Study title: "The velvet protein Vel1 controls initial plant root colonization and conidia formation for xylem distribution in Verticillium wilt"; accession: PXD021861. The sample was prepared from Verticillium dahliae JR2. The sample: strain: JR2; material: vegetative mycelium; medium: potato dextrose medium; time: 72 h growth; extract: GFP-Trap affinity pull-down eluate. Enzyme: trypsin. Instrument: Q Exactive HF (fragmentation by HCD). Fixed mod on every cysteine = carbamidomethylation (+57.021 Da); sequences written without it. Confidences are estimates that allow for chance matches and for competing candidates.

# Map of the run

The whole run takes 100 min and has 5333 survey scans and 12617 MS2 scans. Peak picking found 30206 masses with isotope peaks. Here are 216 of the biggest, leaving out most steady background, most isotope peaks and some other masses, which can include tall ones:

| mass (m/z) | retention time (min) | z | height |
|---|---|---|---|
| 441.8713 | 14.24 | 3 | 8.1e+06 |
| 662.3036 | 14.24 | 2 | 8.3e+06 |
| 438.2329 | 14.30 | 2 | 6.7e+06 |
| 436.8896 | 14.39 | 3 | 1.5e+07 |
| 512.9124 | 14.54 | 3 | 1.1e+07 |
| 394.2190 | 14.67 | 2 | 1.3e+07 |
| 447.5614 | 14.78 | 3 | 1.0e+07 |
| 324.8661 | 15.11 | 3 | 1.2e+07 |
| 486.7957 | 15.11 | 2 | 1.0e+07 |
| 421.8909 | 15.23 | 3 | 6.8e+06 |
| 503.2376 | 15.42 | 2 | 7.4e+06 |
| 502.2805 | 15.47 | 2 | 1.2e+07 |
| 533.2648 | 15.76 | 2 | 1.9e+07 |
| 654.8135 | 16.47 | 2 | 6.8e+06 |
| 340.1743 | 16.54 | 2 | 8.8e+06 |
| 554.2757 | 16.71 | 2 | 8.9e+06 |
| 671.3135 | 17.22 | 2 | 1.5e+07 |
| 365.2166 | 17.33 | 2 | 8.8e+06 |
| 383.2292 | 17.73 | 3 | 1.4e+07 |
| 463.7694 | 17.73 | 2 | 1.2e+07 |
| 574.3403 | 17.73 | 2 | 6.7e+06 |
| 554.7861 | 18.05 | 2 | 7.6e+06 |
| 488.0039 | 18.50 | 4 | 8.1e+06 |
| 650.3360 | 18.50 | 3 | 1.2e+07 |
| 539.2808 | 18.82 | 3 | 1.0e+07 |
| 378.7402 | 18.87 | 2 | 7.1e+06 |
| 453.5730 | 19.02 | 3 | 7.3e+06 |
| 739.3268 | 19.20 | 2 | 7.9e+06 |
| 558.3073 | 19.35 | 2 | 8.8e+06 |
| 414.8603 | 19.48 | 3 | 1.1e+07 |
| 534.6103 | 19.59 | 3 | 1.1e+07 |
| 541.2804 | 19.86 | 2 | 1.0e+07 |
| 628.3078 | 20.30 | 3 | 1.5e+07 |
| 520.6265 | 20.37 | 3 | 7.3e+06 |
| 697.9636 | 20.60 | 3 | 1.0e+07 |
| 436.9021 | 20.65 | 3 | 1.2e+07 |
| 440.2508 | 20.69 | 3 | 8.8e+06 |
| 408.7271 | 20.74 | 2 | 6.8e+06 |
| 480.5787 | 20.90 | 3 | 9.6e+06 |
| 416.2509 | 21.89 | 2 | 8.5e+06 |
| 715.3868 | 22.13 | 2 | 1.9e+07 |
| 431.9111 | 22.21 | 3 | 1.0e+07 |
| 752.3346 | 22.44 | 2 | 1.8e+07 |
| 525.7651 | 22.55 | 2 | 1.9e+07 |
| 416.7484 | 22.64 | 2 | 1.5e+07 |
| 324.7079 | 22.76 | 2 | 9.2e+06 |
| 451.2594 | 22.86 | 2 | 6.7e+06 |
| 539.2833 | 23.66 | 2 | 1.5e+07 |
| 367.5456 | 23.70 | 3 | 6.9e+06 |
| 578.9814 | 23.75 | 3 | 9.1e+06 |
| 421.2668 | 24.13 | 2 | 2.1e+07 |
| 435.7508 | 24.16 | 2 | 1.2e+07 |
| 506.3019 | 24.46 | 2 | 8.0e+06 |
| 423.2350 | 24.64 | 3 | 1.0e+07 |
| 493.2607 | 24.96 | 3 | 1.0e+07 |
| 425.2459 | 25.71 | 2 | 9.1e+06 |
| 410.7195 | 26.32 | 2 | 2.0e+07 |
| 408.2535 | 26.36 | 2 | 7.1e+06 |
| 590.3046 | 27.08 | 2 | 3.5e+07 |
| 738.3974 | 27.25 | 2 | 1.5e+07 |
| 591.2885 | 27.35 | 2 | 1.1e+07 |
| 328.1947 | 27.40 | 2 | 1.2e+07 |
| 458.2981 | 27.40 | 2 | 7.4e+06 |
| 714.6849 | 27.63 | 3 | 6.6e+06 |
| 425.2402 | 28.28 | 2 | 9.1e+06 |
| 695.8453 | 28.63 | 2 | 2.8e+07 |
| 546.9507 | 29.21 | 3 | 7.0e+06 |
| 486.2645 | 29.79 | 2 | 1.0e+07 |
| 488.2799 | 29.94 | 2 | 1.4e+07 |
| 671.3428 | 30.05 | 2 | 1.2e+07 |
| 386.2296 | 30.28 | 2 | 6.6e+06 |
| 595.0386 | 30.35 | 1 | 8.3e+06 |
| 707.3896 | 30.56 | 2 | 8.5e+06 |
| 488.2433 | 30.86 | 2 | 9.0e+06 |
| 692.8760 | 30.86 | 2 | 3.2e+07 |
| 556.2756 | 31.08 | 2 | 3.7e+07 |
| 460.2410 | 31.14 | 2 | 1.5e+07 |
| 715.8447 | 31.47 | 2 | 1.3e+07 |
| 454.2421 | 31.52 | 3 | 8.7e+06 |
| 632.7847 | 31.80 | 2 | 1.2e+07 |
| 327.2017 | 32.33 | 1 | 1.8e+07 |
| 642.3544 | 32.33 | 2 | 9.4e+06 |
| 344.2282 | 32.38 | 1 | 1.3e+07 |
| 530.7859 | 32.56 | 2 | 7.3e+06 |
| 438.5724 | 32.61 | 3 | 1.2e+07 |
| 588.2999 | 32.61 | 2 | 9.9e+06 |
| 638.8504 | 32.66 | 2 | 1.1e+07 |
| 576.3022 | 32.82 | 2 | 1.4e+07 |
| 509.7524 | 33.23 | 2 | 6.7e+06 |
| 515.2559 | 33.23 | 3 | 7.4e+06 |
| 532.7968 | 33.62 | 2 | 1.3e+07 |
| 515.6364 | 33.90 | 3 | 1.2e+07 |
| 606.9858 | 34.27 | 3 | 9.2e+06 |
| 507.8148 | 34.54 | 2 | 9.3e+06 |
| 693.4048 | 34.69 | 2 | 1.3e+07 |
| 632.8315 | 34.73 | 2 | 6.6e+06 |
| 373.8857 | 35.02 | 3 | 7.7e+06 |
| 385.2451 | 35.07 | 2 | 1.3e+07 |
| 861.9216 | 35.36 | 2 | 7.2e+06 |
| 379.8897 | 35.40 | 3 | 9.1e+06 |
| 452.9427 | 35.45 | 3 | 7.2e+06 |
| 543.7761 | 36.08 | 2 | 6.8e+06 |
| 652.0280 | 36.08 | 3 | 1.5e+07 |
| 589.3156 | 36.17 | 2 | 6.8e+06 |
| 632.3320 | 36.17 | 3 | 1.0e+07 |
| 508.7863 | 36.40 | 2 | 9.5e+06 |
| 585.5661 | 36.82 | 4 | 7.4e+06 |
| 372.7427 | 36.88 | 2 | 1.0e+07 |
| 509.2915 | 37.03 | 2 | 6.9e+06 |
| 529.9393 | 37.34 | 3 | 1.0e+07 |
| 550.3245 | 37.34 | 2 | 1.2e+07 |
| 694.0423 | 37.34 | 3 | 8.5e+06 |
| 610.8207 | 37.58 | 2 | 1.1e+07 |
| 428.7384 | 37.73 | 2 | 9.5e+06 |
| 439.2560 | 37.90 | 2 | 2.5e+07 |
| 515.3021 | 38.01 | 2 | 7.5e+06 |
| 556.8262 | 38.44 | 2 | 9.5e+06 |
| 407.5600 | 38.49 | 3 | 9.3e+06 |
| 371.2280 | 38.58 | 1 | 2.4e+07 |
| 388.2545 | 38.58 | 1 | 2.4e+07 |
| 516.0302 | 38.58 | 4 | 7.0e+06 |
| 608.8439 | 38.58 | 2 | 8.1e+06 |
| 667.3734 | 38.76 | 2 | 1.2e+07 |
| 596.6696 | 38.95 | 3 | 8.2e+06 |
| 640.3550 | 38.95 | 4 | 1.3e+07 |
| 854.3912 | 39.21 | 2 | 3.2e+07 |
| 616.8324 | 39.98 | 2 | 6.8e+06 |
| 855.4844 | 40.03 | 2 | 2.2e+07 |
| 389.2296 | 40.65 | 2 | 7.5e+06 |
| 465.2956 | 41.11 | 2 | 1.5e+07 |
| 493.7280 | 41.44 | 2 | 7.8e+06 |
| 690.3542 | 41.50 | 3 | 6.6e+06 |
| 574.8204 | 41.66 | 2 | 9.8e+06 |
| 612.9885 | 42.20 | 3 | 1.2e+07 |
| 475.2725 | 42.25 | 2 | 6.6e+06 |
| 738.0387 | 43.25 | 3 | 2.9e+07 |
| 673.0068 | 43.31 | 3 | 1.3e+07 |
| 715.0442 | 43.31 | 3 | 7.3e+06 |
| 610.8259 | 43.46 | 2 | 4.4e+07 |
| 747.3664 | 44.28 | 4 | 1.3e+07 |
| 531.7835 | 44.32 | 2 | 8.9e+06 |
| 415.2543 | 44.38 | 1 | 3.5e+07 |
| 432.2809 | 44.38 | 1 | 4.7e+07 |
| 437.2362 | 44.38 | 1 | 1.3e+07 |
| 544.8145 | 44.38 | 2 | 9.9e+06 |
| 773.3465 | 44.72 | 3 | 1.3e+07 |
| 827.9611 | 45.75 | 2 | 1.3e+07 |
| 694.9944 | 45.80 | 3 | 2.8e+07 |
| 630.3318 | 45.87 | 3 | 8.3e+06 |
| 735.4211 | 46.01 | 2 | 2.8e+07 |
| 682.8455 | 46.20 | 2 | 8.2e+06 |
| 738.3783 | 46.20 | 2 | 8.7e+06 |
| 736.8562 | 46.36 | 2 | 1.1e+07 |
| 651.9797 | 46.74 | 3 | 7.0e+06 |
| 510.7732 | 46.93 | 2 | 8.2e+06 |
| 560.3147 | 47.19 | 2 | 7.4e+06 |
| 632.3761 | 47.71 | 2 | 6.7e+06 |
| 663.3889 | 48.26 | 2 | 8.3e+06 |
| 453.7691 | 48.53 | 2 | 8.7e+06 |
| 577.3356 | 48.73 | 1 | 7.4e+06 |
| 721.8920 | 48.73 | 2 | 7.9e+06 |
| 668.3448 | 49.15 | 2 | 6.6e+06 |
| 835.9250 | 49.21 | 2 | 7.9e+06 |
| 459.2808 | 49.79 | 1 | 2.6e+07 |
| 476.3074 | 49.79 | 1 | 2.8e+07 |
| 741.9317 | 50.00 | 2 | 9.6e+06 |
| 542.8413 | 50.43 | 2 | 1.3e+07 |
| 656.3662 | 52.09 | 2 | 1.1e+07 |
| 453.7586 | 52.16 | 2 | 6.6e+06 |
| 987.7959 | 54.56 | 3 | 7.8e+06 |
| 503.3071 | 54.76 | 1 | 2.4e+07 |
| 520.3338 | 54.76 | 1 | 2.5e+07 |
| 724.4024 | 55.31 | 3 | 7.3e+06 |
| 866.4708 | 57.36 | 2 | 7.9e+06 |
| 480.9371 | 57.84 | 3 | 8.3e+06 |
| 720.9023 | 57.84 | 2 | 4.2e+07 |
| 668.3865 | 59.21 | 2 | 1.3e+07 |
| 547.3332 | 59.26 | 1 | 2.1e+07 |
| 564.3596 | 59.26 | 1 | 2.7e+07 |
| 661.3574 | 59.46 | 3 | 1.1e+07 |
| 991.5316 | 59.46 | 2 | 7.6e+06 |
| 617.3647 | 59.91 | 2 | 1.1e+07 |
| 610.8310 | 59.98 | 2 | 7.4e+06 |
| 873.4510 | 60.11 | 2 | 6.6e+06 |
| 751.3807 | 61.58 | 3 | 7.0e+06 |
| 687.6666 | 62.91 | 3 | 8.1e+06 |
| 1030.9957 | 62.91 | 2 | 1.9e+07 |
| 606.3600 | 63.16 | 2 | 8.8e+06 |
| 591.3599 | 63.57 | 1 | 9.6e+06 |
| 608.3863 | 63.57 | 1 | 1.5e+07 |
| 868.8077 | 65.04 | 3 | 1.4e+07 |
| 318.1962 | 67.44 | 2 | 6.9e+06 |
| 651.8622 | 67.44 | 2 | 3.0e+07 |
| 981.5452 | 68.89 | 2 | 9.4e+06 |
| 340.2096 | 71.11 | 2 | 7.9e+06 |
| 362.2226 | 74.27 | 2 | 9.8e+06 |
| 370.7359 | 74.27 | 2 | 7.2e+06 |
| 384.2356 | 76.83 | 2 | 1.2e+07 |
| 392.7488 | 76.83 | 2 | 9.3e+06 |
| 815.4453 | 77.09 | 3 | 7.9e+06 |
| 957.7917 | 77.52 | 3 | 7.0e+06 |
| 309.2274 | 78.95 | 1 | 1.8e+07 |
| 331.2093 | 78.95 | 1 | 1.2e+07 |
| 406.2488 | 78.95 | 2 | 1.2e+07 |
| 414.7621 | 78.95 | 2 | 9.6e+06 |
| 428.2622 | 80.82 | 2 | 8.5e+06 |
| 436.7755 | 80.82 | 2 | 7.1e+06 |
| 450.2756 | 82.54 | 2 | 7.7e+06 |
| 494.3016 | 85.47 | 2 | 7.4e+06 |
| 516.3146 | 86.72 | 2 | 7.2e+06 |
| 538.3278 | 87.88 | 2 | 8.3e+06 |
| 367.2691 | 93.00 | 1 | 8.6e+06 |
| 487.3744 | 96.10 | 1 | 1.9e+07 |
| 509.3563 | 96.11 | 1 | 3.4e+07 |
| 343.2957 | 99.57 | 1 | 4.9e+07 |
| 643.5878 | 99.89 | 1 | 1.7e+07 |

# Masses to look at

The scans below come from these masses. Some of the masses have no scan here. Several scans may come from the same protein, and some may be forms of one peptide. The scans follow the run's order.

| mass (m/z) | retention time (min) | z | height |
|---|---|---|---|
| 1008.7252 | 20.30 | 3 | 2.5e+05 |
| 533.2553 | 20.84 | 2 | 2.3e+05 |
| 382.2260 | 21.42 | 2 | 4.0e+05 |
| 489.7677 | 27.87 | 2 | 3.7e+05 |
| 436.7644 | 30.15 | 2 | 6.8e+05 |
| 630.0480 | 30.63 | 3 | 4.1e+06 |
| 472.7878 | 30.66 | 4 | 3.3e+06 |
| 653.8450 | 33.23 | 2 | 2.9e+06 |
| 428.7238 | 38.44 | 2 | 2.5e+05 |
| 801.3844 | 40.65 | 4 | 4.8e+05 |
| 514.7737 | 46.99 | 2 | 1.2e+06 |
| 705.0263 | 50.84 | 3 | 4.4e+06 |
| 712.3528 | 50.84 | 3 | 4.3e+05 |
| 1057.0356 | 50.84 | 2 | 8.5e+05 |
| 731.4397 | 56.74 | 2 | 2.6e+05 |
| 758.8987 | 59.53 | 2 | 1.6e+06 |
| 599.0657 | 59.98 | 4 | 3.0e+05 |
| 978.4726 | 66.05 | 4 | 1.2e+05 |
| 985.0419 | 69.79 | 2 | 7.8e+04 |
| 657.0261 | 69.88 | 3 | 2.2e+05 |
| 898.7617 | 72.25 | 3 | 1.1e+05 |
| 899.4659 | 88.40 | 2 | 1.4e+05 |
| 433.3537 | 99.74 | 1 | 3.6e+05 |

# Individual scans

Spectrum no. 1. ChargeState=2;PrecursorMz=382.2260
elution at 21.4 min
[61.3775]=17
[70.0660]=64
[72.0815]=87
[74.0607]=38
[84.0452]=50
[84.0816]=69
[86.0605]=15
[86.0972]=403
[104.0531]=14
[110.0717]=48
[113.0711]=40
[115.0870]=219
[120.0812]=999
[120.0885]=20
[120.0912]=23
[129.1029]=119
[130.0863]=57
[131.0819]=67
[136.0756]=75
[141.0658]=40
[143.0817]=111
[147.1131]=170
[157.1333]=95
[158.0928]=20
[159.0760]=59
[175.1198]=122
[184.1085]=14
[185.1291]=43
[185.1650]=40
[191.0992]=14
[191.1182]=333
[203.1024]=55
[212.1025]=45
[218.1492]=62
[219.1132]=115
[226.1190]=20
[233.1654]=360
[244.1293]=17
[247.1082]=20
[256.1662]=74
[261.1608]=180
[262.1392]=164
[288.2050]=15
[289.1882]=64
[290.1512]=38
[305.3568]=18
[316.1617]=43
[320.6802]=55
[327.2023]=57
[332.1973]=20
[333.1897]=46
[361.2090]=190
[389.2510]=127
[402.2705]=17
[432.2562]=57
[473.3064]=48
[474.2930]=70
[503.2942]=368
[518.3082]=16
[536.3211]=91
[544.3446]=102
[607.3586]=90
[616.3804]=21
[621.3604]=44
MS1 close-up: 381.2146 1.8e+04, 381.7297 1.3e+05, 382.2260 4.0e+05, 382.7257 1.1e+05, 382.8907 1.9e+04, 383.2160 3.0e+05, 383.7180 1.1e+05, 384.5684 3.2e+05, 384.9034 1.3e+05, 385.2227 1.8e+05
Fragment matches:
- Imm-V, 72.0815
- Imm-L/I, 86.0972
- Imm-F, 120.0812
- SA-CO internal, 131.0819
- SA-H2O internal, 141.0658
- LA-CO internal, 157.1333
- y1-NH3, 158.0928
- SA internal, 159.0760
- y1, 175.1198
- LA internal, 185.1291
- a2, 233.1654
- b2, 261.1608
- y3-NH3, 316.1617
- b3, 332.1973
- y3, 333.1897
- y4, 432.2562
- y5, 503.2942
- y6, 616.3804
Best hit: FLAVSAR
Estimated probability: 0.80
Other contenders: something else, probability 0.20
Source protein: Mitochondrial ATP synthase epsilon chain domain-containing protein (BJF96_g425, A0A2J8FML9), if the peptide is right

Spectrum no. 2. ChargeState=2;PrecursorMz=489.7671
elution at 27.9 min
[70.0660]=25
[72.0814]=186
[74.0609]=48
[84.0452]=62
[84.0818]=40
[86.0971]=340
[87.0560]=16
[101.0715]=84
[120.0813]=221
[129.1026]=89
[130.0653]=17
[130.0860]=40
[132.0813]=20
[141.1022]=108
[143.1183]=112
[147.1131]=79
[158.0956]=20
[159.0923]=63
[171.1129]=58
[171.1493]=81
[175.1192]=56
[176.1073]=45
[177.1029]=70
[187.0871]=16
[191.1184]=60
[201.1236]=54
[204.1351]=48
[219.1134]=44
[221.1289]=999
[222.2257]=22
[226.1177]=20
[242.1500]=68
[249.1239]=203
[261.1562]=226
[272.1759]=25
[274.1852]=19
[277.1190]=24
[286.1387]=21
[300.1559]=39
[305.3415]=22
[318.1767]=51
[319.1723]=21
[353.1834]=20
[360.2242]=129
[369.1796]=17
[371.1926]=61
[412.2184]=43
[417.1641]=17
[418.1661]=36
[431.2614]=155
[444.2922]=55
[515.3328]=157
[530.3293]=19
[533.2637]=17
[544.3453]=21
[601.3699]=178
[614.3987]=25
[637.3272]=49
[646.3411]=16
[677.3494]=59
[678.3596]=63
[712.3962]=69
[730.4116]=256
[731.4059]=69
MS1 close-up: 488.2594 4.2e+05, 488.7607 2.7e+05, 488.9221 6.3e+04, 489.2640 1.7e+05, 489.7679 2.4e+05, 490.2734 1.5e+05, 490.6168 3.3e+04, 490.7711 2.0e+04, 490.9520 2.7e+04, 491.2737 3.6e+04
Fragment matches:
- Imm-V, 72.0814
- a1, 74.0609
- Imm-E-H2O, 84.0452
- Imm-K-NH3, 84.0818
- Imm-L/I, 86.0971
- Imm-F, 120.0813
- y1-H2O, 129.1026
- y1-NH3, 130.0860
- GL-CO internal, 143.1183
- y1, 147.1131
- GL internal, 171.1129
- y2, 204.1351
- a2, 221.1289
- GLA internal, 242.1500
- b2, 249.1239
- y3, 261.1562
- FE internal, 277.1190
- EGL internal, 300.1559
- y4, 360.2242
- EGLA internal, 371.1926
- y5, 431.2614
- y6, 544.3453
- y7, 601.3699
- y8-H2O, 712.3962
- y8, 730.4116
Best hit: TFEGLAVGGK
Estimated probability: 0.99
Other contenders: none
Source protein: Enolase-phosphatase E1 (UTR4, A0A366PR05)

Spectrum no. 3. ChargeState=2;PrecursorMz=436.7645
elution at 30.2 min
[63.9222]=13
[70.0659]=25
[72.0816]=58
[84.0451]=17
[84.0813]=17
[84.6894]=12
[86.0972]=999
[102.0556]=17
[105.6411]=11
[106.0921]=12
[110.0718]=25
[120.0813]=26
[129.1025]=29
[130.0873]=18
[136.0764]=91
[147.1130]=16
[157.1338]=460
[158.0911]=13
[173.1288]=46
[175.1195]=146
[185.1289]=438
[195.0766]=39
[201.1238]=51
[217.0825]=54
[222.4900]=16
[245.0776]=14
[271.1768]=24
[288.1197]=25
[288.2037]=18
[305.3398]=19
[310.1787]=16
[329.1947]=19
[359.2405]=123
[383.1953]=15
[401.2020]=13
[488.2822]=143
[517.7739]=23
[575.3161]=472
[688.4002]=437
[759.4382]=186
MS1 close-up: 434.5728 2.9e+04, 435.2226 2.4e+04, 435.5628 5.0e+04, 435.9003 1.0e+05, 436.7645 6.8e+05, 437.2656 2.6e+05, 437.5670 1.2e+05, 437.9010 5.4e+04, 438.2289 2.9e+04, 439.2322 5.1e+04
Fragment matches:
- Imm-E-H2O, 84.0451
- Imm-L/I, 86.0972
- Imm-E, 102.0556
- a2, 157.1338
- y1-NH3, 158.0911
- LS-CO internal, 173.1288
- y1, 175.1195
- b2, 185.1289
- LS internal, 201.1238
- SE internal, 217.0825
- y2-NH3, 271.1768
- SEA internal, 288.1197
- y2, 288.2037
- y3, 359.2405
- ALSE internal, 401.2020
- y4, 488.2822
- y5, 575.3161
- y6, 688.4002
- y7, 759.4382
Best hit: LALSEALR
Estimated probability: 0.99
Other contenders: none
Source protein: ACT domain-containing protein (BJF96_g7931, A0A2J8CV05)

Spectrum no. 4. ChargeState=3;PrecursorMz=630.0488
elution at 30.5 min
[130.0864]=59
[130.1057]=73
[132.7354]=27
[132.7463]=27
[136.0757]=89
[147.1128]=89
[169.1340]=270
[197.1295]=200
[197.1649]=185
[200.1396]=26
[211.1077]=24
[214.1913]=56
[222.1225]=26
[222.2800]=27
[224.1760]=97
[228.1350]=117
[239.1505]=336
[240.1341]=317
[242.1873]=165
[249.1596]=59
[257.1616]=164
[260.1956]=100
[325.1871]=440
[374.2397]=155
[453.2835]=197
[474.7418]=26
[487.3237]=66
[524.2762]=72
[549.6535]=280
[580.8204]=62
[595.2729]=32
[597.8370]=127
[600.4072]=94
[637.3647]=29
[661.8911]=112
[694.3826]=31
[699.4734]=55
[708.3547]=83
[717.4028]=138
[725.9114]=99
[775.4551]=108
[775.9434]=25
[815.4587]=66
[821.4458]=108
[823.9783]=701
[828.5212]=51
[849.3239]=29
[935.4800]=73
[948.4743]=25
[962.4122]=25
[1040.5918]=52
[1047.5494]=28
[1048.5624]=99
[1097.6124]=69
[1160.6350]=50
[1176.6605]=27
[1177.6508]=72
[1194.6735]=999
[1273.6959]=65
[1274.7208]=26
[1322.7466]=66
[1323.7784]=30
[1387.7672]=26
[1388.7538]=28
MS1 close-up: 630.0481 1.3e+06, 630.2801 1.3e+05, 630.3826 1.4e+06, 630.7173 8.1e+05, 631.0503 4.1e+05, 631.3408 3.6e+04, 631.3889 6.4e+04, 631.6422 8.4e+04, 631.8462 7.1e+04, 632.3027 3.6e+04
Fragment matches:
- y1-NH3, 130.0864
- y1, 147.1128
- PV-CO internal, 169.1340
- PV internal, 197.1295
- VQ-CO internal, 200.1396
- a2, 214.1913
- b2-H2O, 224.1760
- VQ internal, 228.1350
- b2, 242.1873
- QK internal, 257.1616
- y2, 260.1956
- PVQ internal, 325.1871
- y3, 374.2397
- PVQK internal, 453.2835
- y4, 487.3237
- y15 3+, 549.6535
- PGPDEV internal, 595.2729
- y11 2+, 597.8370
- y5, 600.4072
- y12 2+, 661.8911
- y6, 699.4734
- y13-NH3 2+, 717.4028
- y13 2+, 725.9114
- y14 2+, 775.4551
- y15-NH3 2+, 815.4587
- y15 2+, 823.9783
- y7, 828.5212
- y9, 1040.5918
- y10, 1097.6124
- y11-H2O, 1176.6605
- y11-NH3, 1177.6508
- y11, 1194.6735
- y12, 1322.7466
Best hit: KIPVQKPGPDEVLINIK
Estimated probability: 0.99
Other contenders: none
Source protein: alcohol dehydrogenase (BJF96_g4110, A0A2J8CIU0)

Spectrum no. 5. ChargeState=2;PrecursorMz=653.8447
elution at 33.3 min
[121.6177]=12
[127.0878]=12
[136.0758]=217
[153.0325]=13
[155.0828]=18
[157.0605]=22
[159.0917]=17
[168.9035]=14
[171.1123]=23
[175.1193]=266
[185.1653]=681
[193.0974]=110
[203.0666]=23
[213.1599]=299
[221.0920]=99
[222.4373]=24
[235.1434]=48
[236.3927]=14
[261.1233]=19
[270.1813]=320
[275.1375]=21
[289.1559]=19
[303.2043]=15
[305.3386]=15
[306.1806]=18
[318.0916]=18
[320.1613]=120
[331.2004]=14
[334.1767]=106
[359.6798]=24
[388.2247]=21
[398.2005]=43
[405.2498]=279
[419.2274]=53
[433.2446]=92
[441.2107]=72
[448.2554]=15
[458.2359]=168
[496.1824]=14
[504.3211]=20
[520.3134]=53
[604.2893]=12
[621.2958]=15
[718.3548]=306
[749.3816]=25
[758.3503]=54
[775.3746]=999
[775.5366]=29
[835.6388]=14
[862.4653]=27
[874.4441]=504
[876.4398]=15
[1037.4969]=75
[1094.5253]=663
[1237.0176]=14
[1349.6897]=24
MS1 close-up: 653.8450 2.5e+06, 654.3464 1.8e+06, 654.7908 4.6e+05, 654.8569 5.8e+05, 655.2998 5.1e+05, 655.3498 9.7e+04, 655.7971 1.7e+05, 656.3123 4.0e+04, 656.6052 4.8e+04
Fragment matches:
- GP-CO internal, 127.0878
- Imm-Y, 136.0758
- GP internal, 155.0828
- IG internal, 171.1123
- y1, 175.1193
- a2, 185.1653
- GY-CO internal, 193.0974
- b2, 213.1599
- GY internal, 221.0920
- PY internal, 261.1233
- b3, 270.1813
- GYV internal, 320.1613
- IGY internal, 334.1767
- y6 2+, 359.6798
- a4, 405.2498
- b4, 433.2446
- y4-NH3, 441.2107
- y4, 458.2359
- y5, 621.2958
- y6, 718.3548
- y7-NH3, 758.3503
- y7, 775.3746
- y8, 874.4441
- y9, 1037.4969
- y10, 1094.5253
Best hit: VIGYVGPYPADR
Estimated probability: 0.99
Other contenders: none
Source protein: HAD-superfamily hydrolase (BJF96_g6066, A0A2J8D7C1)

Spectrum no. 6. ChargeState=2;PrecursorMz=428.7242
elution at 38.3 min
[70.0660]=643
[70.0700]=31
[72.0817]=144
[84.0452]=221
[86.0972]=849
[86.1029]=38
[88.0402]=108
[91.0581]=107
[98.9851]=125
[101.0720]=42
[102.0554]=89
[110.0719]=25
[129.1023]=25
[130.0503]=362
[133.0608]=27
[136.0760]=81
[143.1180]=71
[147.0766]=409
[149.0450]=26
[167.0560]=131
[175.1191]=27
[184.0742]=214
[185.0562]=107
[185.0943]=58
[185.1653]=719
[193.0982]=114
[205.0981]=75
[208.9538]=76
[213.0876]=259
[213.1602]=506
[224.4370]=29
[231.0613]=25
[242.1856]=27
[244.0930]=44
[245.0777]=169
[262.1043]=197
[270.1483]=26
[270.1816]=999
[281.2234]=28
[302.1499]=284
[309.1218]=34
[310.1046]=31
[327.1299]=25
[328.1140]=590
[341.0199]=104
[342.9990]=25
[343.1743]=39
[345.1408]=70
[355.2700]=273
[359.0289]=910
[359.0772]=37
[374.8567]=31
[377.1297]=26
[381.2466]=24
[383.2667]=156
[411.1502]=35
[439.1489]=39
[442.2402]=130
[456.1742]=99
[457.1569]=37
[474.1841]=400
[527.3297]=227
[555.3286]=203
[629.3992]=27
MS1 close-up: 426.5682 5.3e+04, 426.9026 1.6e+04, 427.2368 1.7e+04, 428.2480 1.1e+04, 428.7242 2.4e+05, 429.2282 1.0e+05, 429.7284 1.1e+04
Fragment matches:
- Imm-P, 70.0660
- Imm-V, 72.0817
- Imm-Q-NH3, 84.0452
- Imm-L/I, 86.0972
- Imm-D, 88.0402
- Imm-Q, 101.0720
- y1-NH3, 130.0503
- y1, 147.0766
- PD-CO internal, 185.0943
- a2, 185.1653
- PD internal, 213.0876
- b2, 213.1602
- DD internal, 231.0613
- a3, 242.1856
- y2-H2O, 244.0930
- y2-NH3, 245.0777
- y2, 262.1043
- b3, 270.1816
- PDD internal, 328.1140
- a4, 355.2700
- y3, 377.1297
- b4, 383.2667
- y4-H2O, 456.1742
- y4-NH3, 457.1569
- y4, 474.1841
Best hit: IVGLPDDQ
Estimated probability: 0.99
Other contenders: none
Source protein: WW domain-containing oxidoreductase (BJF96_g8379, A0AA44WFS7)

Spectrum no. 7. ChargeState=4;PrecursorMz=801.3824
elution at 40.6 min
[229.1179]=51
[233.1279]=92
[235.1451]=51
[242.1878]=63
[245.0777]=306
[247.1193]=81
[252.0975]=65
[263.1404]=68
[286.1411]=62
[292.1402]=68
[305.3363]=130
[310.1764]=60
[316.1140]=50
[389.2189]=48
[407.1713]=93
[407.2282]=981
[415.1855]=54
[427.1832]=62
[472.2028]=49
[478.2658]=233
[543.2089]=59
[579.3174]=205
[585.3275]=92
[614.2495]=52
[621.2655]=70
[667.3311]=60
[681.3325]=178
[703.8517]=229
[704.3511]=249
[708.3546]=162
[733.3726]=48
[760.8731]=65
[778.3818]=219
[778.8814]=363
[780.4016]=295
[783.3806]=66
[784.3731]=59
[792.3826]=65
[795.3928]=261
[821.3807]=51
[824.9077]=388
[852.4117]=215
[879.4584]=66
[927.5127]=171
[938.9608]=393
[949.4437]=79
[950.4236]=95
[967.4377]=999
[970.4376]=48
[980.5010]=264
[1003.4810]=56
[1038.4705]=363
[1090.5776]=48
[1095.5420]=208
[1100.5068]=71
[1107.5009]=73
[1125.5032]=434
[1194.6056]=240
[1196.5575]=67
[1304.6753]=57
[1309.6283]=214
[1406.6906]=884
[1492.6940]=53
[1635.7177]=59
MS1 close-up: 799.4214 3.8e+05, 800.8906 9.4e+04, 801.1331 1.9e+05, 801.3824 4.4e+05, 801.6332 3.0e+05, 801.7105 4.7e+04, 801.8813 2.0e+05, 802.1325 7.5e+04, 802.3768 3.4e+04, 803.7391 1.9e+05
Fragment matches:
- LD internal, 229.1179
- VY-CO internal, 235.1451
- DE internal, 245.0777
- VY internal, 263.1404
- GLD internal, 286.1411
- y2, 310.1764
- DEA internal, 316.1140
- y3-H2O, 389.2189
- y3, 407.2282
- GLDE internal, 415.1855
- y4, 478.2658
- y5, 579.3174
- b12 2+, 703.8517
- b12 2+ isotope, 704.3511
- y6, 708.3546
- y7, 795.3928
- y8, 852.4117
- y9-H2O, 949.4437
- y9-NH3, 950.4236
- y9, 967.4377
- y10, 1038.4705
- y11-H2O, 1107.5009
- y11, 1125.5032
- y12, 1196.5575
- b12, 1406.6906
Best hit: IELDDDKVYVDTDAGLDEASAN[Deamidated]GSETAPYK
Estimated probability: 0.90
Other contenders: none
Source protein: asparagine--tRNA ligase (VDGE_06363, A0A444S0I9)

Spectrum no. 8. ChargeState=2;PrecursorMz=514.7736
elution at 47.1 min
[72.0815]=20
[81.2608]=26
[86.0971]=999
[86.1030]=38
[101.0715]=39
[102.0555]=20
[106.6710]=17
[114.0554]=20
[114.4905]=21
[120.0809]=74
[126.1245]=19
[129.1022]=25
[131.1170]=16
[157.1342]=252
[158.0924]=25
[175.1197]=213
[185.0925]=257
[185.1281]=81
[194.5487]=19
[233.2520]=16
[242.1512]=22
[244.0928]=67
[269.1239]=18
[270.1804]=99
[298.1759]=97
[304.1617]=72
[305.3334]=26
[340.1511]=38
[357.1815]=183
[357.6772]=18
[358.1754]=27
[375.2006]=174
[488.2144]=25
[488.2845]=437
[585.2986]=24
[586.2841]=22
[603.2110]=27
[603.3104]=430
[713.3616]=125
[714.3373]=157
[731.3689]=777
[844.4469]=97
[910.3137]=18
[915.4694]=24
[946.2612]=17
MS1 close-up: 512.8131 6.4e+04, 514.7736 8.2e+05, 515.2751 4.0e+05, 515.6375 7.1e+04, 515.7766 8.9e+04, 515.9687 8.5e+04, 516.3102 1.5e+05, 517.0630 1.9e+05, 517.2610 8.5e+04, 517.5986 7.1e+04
Fragment matches:
- Imm-L/I, 86.0971
- Imm-Q, 101.0715
- Imm-E, 102.0555
- b1, 114.0554
- AI-CO internal, 157.1342
- y1-NH3, 158.0924
- y1, 175.1197
- b2, 185.0925
- AI internal, 185.1281
- IQ internal, 242.1512
- QD internal, 244.0928
- a3, 270.1804
- b3, 298.1759
- y2, 304.1617
- y6-NH3 2+, 357.6772
- y3-NH3, 358.1754
- y3, 375.2006
- y4, 488.2845
- y5-H2O, 585.2986
- y5-NH3, 586.2841
- y5, 603.3104
- y6-H2O, 713.3616
- y6-NH3, 714.3373
- y6, 731.3689
- y7, 844.4469
Best hit: [Acetyl]-AAIQDLAER
Estimated probability: 0.99
Other contenders: none
Source protein: asparagine--tRNA ligase (VDGE_06363, A0A444S0I9)

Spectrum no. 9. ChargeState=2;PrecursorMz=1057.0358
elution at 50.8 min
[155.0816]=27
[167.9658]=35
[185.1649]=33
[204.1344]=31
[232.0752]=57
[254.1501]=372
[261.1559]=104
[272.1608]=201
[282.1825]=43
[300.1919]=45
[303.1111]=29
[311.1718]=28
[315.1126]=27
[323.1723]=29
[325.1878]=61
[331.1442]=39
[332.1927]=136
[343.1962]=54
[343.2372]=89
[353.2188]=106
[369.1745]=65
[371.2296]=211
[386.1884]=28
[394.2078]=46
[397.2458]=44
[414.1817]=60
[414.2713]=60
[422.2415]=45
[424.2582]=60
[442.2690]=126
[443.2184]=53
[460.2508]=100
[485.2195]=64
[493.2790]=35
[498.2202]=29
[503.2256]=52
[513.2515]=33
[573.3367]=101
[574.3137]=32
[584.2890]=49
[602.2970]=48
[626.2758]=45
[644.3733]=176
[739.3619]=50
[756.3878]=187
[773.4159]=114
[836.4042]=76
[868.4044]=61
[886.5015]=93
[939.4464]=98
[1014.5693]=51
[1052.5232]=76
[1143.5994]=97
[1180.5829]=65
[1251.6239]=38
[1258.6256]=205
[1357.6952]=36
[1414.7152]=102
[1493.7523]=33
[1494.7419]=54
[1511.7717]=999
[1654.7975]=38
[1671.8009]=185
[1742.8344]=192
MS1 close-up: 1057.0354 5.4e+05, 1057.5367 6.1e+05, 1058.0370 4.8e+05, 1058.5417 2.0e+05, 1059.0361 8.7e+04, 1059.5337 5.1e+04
Fragment matches:
- PG internal, 155.0816
- y2, 204.1344
- AC internal, 232.0752
- b3-H2O, 254.1501
- y3, 261.1559
- b3, 272.1608
- SLV-H2O internal, 282.1825
- SLV internal, 300.1919
- CPG internal, 315.1126
- VAC internal, 331.1442
- y4, 332.1927
- a4, 343.2372
- b4-H2O, 353.2188
- PGVD internal, 369.1745
- b4, 371.2296
- CPGV internal, 414.1817
- a5, 414.2713
- b5-H2O, 424.2582
- b5, 442.2690
- y5, 460.2508
- PGVDE internal, 498.2202
- y6, 573.3367
- b6-H2O, 584.2890
- b6, 602.2970
- PGVDEQ internal, 626.2758
- y7, 644.3733
- y15 2+, 756.3878
- y8, 773.4159
- y16 2+, 836.4042
- y9, 886.5015
- y11, 1143.5994
- y12, 1258.6256
- y13, 1357.6952
- y14, 1414.7152
- y15-H2O, 1493.7523
- y15-NH3, 1494.7419
- y15, 1511.7717
- y16, 1671.8009
- y17, 1742.8344
Best hit: ASLVACPGVDEQLEALQAGGK
Estimated probability: 0.99
Other contenders: none
Source protein: HAD-superfamily hydrolase (BJF96_g6066, A0A2J8D7C1)

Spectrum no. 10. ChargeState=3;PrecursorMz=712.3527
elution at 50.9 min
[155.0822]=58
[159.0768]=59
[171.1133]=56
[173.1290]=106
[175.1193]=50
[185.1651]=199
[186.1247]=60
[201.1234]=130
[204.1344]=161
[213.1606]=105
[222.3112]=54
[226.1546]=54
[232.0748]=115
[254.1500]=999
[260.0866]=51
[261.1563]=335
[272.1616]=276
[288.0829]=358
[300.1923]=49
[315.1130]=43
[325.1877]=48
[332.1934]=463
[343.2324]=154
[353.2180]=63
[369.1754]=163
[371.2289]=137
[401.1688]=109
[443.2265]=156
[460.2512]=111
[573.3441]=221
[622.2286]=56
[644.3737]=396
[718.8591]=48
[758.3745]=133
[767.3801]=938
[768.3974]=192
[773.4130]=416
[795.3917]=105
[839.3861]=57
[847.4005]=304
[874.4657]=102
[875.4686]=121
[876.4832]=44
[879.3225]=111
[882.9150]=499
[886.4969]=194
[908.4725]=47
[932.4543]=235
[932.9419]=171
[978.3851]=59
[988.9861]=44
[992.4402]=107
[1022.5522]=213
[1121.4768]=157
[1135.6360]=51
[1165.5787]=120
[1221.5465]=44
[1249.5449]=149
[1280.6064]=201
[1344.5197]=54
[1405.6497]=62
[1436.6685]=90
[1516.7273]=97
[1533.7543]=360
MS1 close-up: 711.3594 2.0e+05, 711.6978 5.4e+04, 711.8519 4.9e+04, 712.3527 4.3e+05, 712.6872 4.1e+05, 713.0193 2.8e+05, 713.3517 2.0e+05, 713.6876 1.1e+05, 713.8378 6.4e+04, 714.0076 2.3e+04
Against scan 9, the neutral mass is about 21.98 Da heavier. Shared peaks include scan 9's y2, y3, y4, y5, y6, y7, y8 and y9. Shifted by that mass, divided by the ion's charge: scan 9's y11 to 1165.5787, y12 to 1280.6064, y15 to 1533.7543, y15 2+ to 767.3801, y16 2+ to 847.4005.
Fragment matches:
- PG internal, 155.0822
- b2, 159.0768
- VA internal, 171.1133
- SL-CO internal, 173.1290
- LV-CO internal, 185.1651
- y2-H2O, 186.1247
- SL internal, 201.1234
- y2, 204.1344
- LV internal, 213.1606
- AC internal, 232.0748
- b3-H2O, 254.1500
- y3, 261.1563
- b3, 272.1616
- SLV internal, 300.1923
- CPG internal, 315.1130
- y4, 332.1934
- a4, 343.2324
- b4-H2O, 353.2180
- PGVD internal, 369.1754
- b4, 371.2289
- y5-NH3, 443.2265
- y5, 460.2512
- y6, 573.3441
- y7, 644.3737
- y14 2+, 718.8591
- y15-H2O 2+, 758.3745
- y15 2+, 767.3801
- y8, 773.4130
- y16 2+, 847.4005
- y17 2+, 882.9150
- y9, 886.4969
- y18 2+, 932.4543
- y19 2+, 988.9861
- b11, 1121.4768
- y11, 1165.5787
- b12, 1249.5449
- y12, 1280.6064
- y15-NH3, 1516.7273
- y15, 1533.7543
Best hit: ASLVACPGVDEQLEALQAGGK and a sodium ion in place of a proton (+21.982 Da), position not fixed by the fragments
Estimated probability: 0.90
Other contenders: none
Source protein: HAD-superfamily hydrolase (BJF96_g6066, A0A2J8D7C1)

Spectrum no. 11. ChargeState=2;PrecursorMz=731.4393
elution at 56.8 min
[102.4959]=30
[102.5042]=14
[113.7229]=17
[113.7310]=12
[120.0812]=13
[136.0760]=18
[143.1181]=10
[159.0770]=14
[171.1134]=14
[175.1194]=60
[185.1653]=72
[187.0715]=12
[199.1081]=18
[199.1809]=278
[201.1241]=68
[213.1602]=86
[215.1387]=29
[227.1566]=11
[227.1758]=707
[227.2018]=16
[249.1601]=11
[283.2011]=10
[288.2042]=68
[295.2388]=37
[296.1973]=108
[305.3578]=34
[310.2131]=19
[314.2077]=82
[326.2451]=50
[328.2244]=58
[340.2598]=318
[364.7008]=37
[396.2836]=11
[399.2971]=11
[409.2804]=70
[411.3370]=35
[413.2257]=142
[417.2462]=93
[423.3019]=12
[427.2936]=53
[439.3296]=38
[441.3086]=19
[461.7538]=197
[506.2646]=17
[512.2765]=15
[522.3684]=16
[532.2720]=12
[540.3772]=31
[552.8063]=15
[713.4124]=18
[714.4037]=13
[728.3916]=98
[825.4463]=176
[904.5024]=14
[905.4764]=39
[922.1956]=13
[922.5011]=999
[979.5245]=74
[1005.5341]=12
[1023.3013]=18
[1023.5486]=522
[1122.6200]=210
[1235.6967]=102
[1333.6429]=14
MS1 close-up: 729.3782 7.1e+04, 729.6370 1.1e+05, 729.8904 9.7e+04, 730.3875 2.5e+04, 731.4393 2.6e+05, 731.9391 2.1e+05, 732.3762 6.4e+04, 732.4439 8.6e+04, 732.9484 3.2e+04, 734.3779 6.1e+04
Fragment matches:
- TP-CO internal, 171.1134
- y1, 175.1194
- LV-CO internal, 185.1653
- TP internal, 199.1081
- a2, 199.1809
- VT internal, 201.1241
- LV internal, 213.1602
- b2, 227.1758
- y2, 288.2042
- LVT-H2O internal, 296.1973
- LVT internal, 314.2077
- LLV internal, 326.2451
- b3, 340.2598
- y6 2+, 364.7008
- y7 2+, 413.2257
- y3, 417.2462
- LLVT internal, 427.2936
- b4, 439.3296
- y8 2+, 461.7538
- PPPVD internal, 506.2646
- y9 2+, 512.2765
- b5-H2O, 522.3684
- y4, 532.2720
- b5, 540.3772
- y10-H2O 2+, 552.8063
- y6, 728.3916
- y7, 825.4463
- y8-NH3, 905.4764
- y8, 922.5011
- y9-H2O, 1005.5341
- y9, 1023.5486
- y10, 1122.6200
- y11, 1235.6967
Best hit: ILLVTPPPVDEIR
Estimated probability: 0.99
Other contenders: none
Source protein: SGNH hydrolase-type esterase domain-containing protein (BJF96_g4579, A0A2J8FG89)

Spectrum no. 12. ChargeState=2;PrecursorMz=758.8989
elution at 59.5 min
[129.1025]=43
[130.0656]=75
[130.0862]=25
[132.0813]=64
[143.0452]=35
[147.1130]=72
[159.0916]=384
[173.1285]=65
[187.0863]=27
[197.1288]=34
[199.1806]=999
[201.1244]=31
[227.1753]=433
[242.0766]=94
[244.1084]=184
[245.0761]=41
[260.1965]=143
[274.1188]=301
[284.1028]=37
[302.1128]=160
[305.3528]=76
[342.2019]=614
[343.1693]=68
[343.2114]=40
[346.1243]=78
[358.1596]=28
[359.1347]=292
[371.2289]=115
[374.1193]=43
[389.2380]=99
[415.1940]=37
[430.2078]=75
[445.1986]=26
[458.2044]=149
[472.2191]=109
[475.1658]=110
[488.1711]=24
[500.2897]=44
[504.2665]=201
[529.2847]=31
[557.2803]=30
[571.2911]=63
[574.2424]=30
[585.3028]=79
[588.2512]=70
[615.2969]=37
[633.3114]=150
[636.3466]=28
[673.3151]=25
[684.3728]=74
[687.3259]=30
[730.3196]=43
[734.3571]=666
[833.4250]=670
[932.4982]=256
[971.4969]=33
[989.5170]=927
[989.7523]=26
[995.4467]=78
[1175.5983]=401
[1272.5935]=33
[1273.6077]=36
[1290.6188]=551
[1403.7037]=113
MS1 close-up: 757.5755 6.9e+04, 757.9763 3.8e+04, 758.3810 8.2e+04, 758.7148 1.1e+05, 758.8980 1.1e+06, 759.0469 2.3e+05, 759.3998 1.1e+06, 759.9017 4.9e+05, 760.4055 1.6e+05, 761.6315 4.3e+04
Fragment matches:
- y1-H2O, 129.1025
- y1-NH3, 130.0862
- y1, 147.1130
- Imm-W, 159.0916
- VT-CO internal, 173.1285
- a2, 199.1806
- VT internal, 201.1244
- b2, 227.1753
- WG internal, 244.1084
- ED internal, 245.0761
- y2, 260.1965
- DW-CO internal, 274.1188
- DW internal, 302.1128
- b3, 342.2019
- TED internal, 346.1243
- DEL internal, 358.1596
- DWG internal, 359.1347
- y3-H2O, 371.2289
- EDE internal, 374.1193
- y3, 389.2380
- DWGV internal, 458.2044
- LDWG internal, 472.2191
- TEDE internal, 475.1658
- y4, 504.2665
- b5, 585.3028
- y5-H2O, 615.2969
- y5, 633.3114
- b6, 684.3728
- y6, 734.3571
- y7, 833.4250
- y8, 932.4982
- y9-H2O, 971.4969
- y9, 989.5170
- y10, 1175.5983
- y11, 1290.6188
- y12, 1403.7037
Best hit: ILDWGVVTEDELK
Estimated probability: 0.99
Other contenders: none
Source protein: Pyruvate dehydrogenase E1 component subunit alpha (BJF96_g4570, A0A2J8CZL4)

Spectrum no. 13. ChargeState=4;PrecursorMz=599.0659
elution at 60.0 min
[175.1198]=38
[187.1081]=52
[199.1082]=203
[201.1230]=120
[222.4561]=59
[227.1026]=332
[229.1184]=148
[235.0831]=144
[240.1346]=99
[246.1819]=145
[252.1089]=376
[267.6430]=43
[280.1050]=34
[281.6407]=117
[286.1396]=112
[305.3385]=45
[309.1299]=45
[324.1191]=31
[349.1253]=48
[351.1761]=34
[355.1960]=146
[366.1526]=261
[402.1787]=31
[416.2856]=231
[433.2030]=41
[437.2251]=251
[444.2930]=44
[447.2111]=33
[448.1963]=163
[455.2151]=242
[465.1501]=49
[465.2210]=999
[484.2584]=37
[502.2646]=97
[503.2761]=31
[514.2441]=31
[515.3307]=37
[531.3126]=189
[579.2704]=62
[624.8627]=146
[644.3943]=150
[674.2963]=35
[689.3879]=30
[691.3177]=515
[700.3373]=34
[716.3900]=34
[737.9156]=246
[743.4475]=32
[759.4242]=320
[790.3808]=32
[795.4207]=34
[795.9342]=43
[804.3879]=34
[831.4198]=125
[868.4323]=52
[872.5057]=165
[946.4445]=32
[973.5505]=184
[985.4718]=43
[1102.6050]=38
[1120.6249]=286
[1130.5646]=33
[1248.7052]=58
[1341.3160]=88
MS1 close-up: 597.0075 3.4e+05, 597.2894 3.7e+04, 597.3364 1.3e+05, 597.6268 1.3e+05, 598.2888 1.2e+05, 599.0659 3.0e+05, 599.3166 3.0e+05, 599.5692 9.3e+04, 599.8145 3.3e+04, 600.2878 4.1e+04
Fragment matches:
- PE-CO internal, 199.1082
- ID-CO internal, 201.1230
- PE internal, 227.1026
- ID internal, 229.1184
- b2-NH3, 235.0831
- y2, 246.1819
- b2, 252.1089
- b6 2+, 281.6407
- IDG internal, 286.1396
- b3, 309.1299
- b4-NH3, 349.1253
- HGGV internal, 351.1761
- PEK internal, 355.1960
- b4, 366.1526
- y4, 416.2856
- a5, 437.2251
- b5-H2O, 447.2111
- b5-NH3, 448.1963
- PEID internal, 455.2151
- b5, 465.2210
- PEKF internal, 502.2646
- y5, 531.3126
- y11 2+, 624.8627
- y6, 644.3943
- b7-NH3, 674.2963
- y12 2+, 689.3879
- b7, 691.3177
- y13 2+, 737.9156
- y7, 759.4242
- y14 2+, 795.4207
- b8, 804.3879
- y8, 872.5057
- y9, 973.5505
- y10-H2O, 1102.6050
- y10, 1120.6249
- y11, 1248.7052
Best hit: NHGGVPEIDPEKFTLDIDGLVK
Estimated probability: 0.99
Other contenders: none
Source protein: Sulfite oxidase (BJF96_g10197, A0A2J8CWI5)

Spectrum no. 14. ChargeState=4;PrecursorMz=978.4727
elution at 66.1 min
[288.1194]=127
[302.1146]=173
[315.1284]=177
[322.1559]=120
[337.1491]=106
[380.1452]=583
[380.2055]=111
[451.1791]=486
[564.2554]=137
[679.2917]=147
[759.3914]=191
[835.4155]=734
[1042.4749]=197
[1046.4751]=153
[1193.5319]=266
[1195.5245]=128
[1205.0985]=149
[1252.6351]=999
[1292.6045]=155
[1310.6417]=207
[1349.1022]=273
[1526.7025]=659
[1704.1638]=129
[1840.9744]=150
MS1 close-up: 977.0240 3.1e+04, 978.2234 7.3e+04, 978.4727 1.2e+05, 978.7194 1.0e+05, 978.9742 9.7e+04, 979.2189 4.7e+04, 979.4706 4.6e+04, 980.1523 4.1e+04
Fragment matches:
- TDA internal, 288.1194
- DW internal, 302.1146
- AQD internal, 315.1284
- b3, 380.1452
- y7 2+, 380.2055
- b4, 451.1791
- b5, 564.2554
- b6, 679.2917
- y7, 759.3914
- y23 3+, 835.4155
- y19 2+, 1042.4749
- y10, 1046.4751
- y11, 1193.5319
- y23 2+, 1252.6351
- y12, 1292.6045
- y14, 1526.7025
Best hit: YTDAIDWLNAQDPPILNEEGKPHVFGDDIAEAAER at M+1
Estimated probability: 0.80
Other contenders: YTDAIDWLN[Deamidated]AQDPPILNEEGKPHVFGDDIAEAAER, probability 0.05
Source protein: asparagine--tRNA ligase (VDGE_06363, A0A444S0I9)

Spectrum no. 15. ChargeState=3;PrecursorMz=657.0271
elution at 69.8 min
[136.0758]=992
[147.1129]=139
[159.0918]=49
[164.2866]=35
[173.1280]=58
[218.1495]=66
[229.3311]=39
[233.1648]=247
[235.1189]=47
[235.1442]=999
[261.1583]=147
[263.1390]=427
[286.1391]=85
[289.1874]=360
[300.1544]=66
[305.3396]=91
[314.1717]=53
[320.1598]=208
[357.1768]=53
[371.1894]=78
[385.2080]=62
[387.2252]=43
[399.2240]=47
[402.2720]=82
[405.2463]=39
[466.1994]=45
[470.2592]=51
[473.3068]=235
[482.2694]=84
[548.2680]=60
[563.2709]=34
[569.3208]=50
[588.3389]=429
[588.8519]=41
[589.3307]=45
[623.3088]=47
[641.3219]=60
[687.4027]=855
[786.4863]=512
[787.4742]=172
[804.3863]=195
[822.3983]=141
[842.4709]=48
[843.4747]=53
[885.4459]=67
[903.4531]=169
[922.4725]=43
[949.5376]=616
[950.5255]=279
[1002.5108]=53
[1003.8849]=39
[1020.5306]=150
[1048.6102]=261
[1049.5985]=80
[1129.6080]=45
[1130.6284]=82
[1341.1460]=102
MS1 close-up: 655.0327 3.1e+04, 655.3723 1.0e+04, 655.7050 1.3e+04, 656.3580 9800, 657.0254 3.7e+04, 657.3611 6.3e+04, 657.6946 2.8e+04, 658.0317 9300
Fragment matches:
- Imm-Y, 136.0758
- y1, 147.1129
- y2, 218.1495
- a2, 235.1442
- b2, 263.1390
- VDA internal, 286.1391
- y3, 289.1874
- DAI internal, 300.1544
- VVD internal, 314.1717
- b3, 320.1598
- VVDA internal, 385.2080
- STVV internal, 387.2252
- VDAI internal, 399.2240
- y4, 402.2720
- y5, 473.3068
- y6, 588.3389
- y7, 687.4027
- b9-H2O, 804.3863
- b9, 822.3983
- b10-H2O, 903.4531
- y9, 949.5376
- b11, 1020.5306
- y10, 1048.6102
Best hit: YVGIGSGSTVVYVVDAIAAK
Estimated probability: 0.99
Other contenders: none
Source protein: Ribose-5-phosphate isomerase (BJF96_g5394, A0AA45AL15)

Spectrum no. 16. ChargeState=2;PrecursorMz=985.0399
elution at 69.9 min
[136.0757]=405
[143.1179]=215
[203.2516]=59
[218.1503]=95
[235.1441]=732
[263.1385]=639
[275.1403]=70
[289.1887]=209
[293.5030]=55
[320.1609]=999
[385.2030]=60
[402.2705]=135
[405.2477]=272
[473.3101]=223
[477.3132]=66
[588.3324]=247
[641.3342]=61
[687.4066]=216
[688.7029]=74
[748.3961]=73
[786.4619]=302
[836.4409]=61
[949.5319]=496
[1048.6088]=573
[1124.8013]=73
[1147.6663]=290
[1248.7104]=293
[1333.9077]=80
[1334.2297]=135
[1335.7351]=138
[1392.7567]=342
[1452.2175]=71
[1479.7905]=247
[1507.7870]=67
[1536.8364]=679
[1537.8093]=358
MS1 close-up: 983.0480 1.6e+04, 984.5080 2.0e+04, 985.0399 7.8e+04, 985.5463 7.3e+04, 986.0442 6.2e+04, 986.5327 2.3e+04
Same neutral mass as scan 15, at another charge and at about the same time. Recurring here: that scan's y2, y3, y4, y5, y6, y7, y9 and y10.
Fragment matches:
- Imm-Y, 136.0757
- y2, 218.1503
- a2, 235.1441
- b2, 263.1385
- y3, 289.1887
- b3, 320.1609
- y4, 402.2705
- y5, 473.3101
- y6, 588.3324
- y7, 687.4066
- y8, 786.4619
- y9, 949.5319
- y10, 1048.6088
- y11, 1147.6663
- y12, 1248.7104
- y13, 1335.7351
- y14, 1392.7567
- y15, 1479.7905
- y16, 1536.8364
Best hit: YVGIGSGSTVVYVVDAIAAK
Estimated probability: 0.99
Other contenders: none
Source protein: Ribose-5-phosphate isomerase (BJF96_g5394, A0AA45AL15)

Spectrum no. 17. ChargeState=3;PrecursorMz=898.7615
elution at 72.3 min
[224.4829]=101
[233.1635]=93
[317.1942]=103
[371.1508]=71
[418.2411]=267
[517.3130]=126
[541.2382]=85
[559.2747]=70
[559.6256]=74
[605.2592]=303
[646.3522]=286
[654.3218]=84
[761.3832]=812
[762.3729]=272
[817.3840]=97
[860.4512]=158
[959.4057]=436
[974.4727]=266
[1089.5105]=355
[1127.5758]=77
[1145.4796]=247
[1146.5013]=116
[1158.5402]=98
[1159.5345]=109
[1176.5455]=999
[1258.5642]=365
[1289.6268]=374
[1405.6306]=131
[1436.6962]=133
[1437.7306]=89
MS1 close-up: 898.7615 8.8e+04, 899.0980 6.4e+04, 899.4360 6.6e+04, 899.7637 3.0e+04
Fragment matches:
- y3, 317.1942
- y4, 418.2411
- y5, 517.3130
- PQEW internal, 541.2382
- b5, 605.2592
- y6, 646.3522
- PQEWL internal, 654.3218
- y7, 761.3832
- y8, 860.4512
- b8, 959.4057
- y9, 974.4727
- y10, 1089.5105
- b9, 1145.4796
- y11-H2O, 1158.5402
- y11-NH3, 1159.5345
- y11, 1176.5455
- b10, 1258.5642
- y12, 1289.6268
- b11, 1405.6306
- y13, 1436.6962
Best hit: YPDTQPQEWLFLSDNVDEVTAAR
Estimated probability: 0.99
Other contenders: none
Source protein: Enolase-phosphatase E1 (UTR4, A0A366PR05)

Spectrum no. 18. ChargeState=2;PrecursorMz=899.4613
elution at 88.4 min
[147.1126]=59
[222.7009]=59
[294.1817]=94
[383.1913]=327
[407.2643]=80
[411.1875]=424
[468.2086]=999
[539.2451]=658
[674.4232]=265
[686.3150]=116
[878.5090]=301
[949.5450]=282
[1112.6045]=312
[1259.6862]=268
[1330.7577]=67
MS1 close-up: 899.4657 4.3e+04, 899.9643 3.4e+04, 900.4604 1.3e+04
Fragment matches:
- y1, 147.1126
- y2, 294.1817
- a4, 383.1913
- y3, 407.2643
- b4, 411.1875
- b5, 468.2086
- b6, 539.2451
- y6, 674.4232
- b7, 686.3150
- y8, 878.5090
- y9, 949.5450
- y10, 1112.6045
- y11, 1259.6862
Best hit: [Gln->pyro-Glu]-QEGLGAFYAGFGPILFK
Estimated probability: 0.90
Other contenders: none
Source protein: Mitochondrial phosphate carrier protein (BJF96_g3924, A0AA45AMB1)

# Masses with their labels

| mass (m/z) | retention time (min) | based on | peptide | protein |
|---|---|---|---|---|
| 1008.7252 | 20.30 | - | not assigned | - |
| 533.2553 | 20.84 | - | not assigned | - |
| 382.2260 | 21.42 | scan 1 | FLAVSAR (uncertain) | Mitochondrial ATP synthase epsilon chain domain-containing protein (A0A2J8FML9), if the peptide is right |
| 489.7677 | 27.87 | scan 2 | TFEGLAVGGK | UTR4 |
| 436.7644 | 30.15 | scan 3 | LALSEALR | ACT domain-containing protein (A0A2J8CV05) |
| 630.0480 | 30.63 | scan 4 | KIPVQKPGPDEVLINIK | alcohol dehydrogenase (A0A2J8CIU0) |
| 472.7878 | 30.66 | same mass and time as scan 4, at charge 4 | KIPVQKPGPDEVLINIK | alcohol dehydrogenase (A0A2J8CIU0) |
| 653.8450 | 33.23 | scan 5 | VIGYVGPYPADR | HAD-superfamily hydrolase (A0A2J8D7C1) |
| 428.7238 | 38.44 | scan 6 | IVGLPDDQ | WW domain-containing oxidoreductase (A0AA44WFS7) |
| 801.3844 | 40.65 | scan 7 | IELDDDKVYVDTDAGLDEASAN[Deamidated]GSETAPYK | asparagine--tRNA ligase (A0A444S0I9) |
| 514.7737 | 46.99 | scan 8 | [Acetyl]-AAIQDLAER | asparagine--tRNA ligase (A0A444S0I9) |
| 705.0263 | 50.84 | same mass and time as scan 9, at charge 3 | ASLVACPGVDEQLEALQAGGK | HAD-superfamily hydrolase (A0A2J8D7C1) |
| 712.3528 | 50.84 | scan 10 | ASLVACPGVDEQLEALQAGGK and a sodium ion in place of a proton (+21.982 Da), position not fixed by the fragments | HAD-superfamily hydrolase (A0A2J8D7C1) |
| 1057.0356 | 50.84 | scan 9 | ASLVACPGVDEQLEALQAGGK | HAD-superfamily hydrolase (A0A2J8D7C1) |
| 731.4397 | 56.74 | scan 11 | ILLVTPPPVDEIR | SGNH hydrolase-type esterase domain-containing protein (A0A2J8FG89) |
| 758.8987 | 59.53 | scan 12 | ILDWGVVTEDELK | Pyruvate dehydrogenase E1 component subunit alpha (A0A2J8CZL4) |
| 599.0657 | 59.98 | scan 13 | NHGGVPEIDPEKFTLDIDGLVK | Sulfite oxidase (A0A2J8CWI5) |
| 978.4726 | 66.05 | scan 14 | YTDAIDWLNAQDPPILNEEGKPHVFGDDIAEAAER at M+1 (uncertain) | asparagine--tRNA ligase (A0A444S0I9) |
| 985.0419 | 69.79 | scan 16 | YVGIGSGSTVVYVVDAIAAK | Ribose-5-phosphate isomerase (A0AA45AL15) |
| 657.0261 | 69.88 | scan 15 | YVGIGSGSTVVYVVDAIAAK | Ribose-5-phosphate isomerase (A0AA45AL15) |
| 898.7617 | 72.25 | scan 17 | YPDTQPQEWLFLSDNVDEVTAAR | UTR4 |
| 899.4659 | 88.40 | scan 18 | [Gln->pyro-Glu]-QEGLGAFYAGFGPILFK | Mitochondrial phosphate carrier protein (A0AA45AMB1) |
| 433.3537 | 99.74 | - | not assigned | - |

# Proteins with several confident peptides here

- Scans 2 and 17: 2 peptides of Enolase-phosphatase E1 (UTR4, A0A366PR05). These scans cover residues 186-208 and 238-247 of its 252 residues.
- Scans 5, 9 and 10: 2 peptides of HAD-superfamily hydrolase (BJF96_g6066, A0A2J8D7C1). These scans cover residues 94-114 and 199-210 of its 240 residues.
- Scans 7, 8 and 14: 3 peptides of asparagine--tRNA ligase (VDGE_06363, A0A444S0I9). These scans cover residues 2-40 and 431-465 of its 588 residues.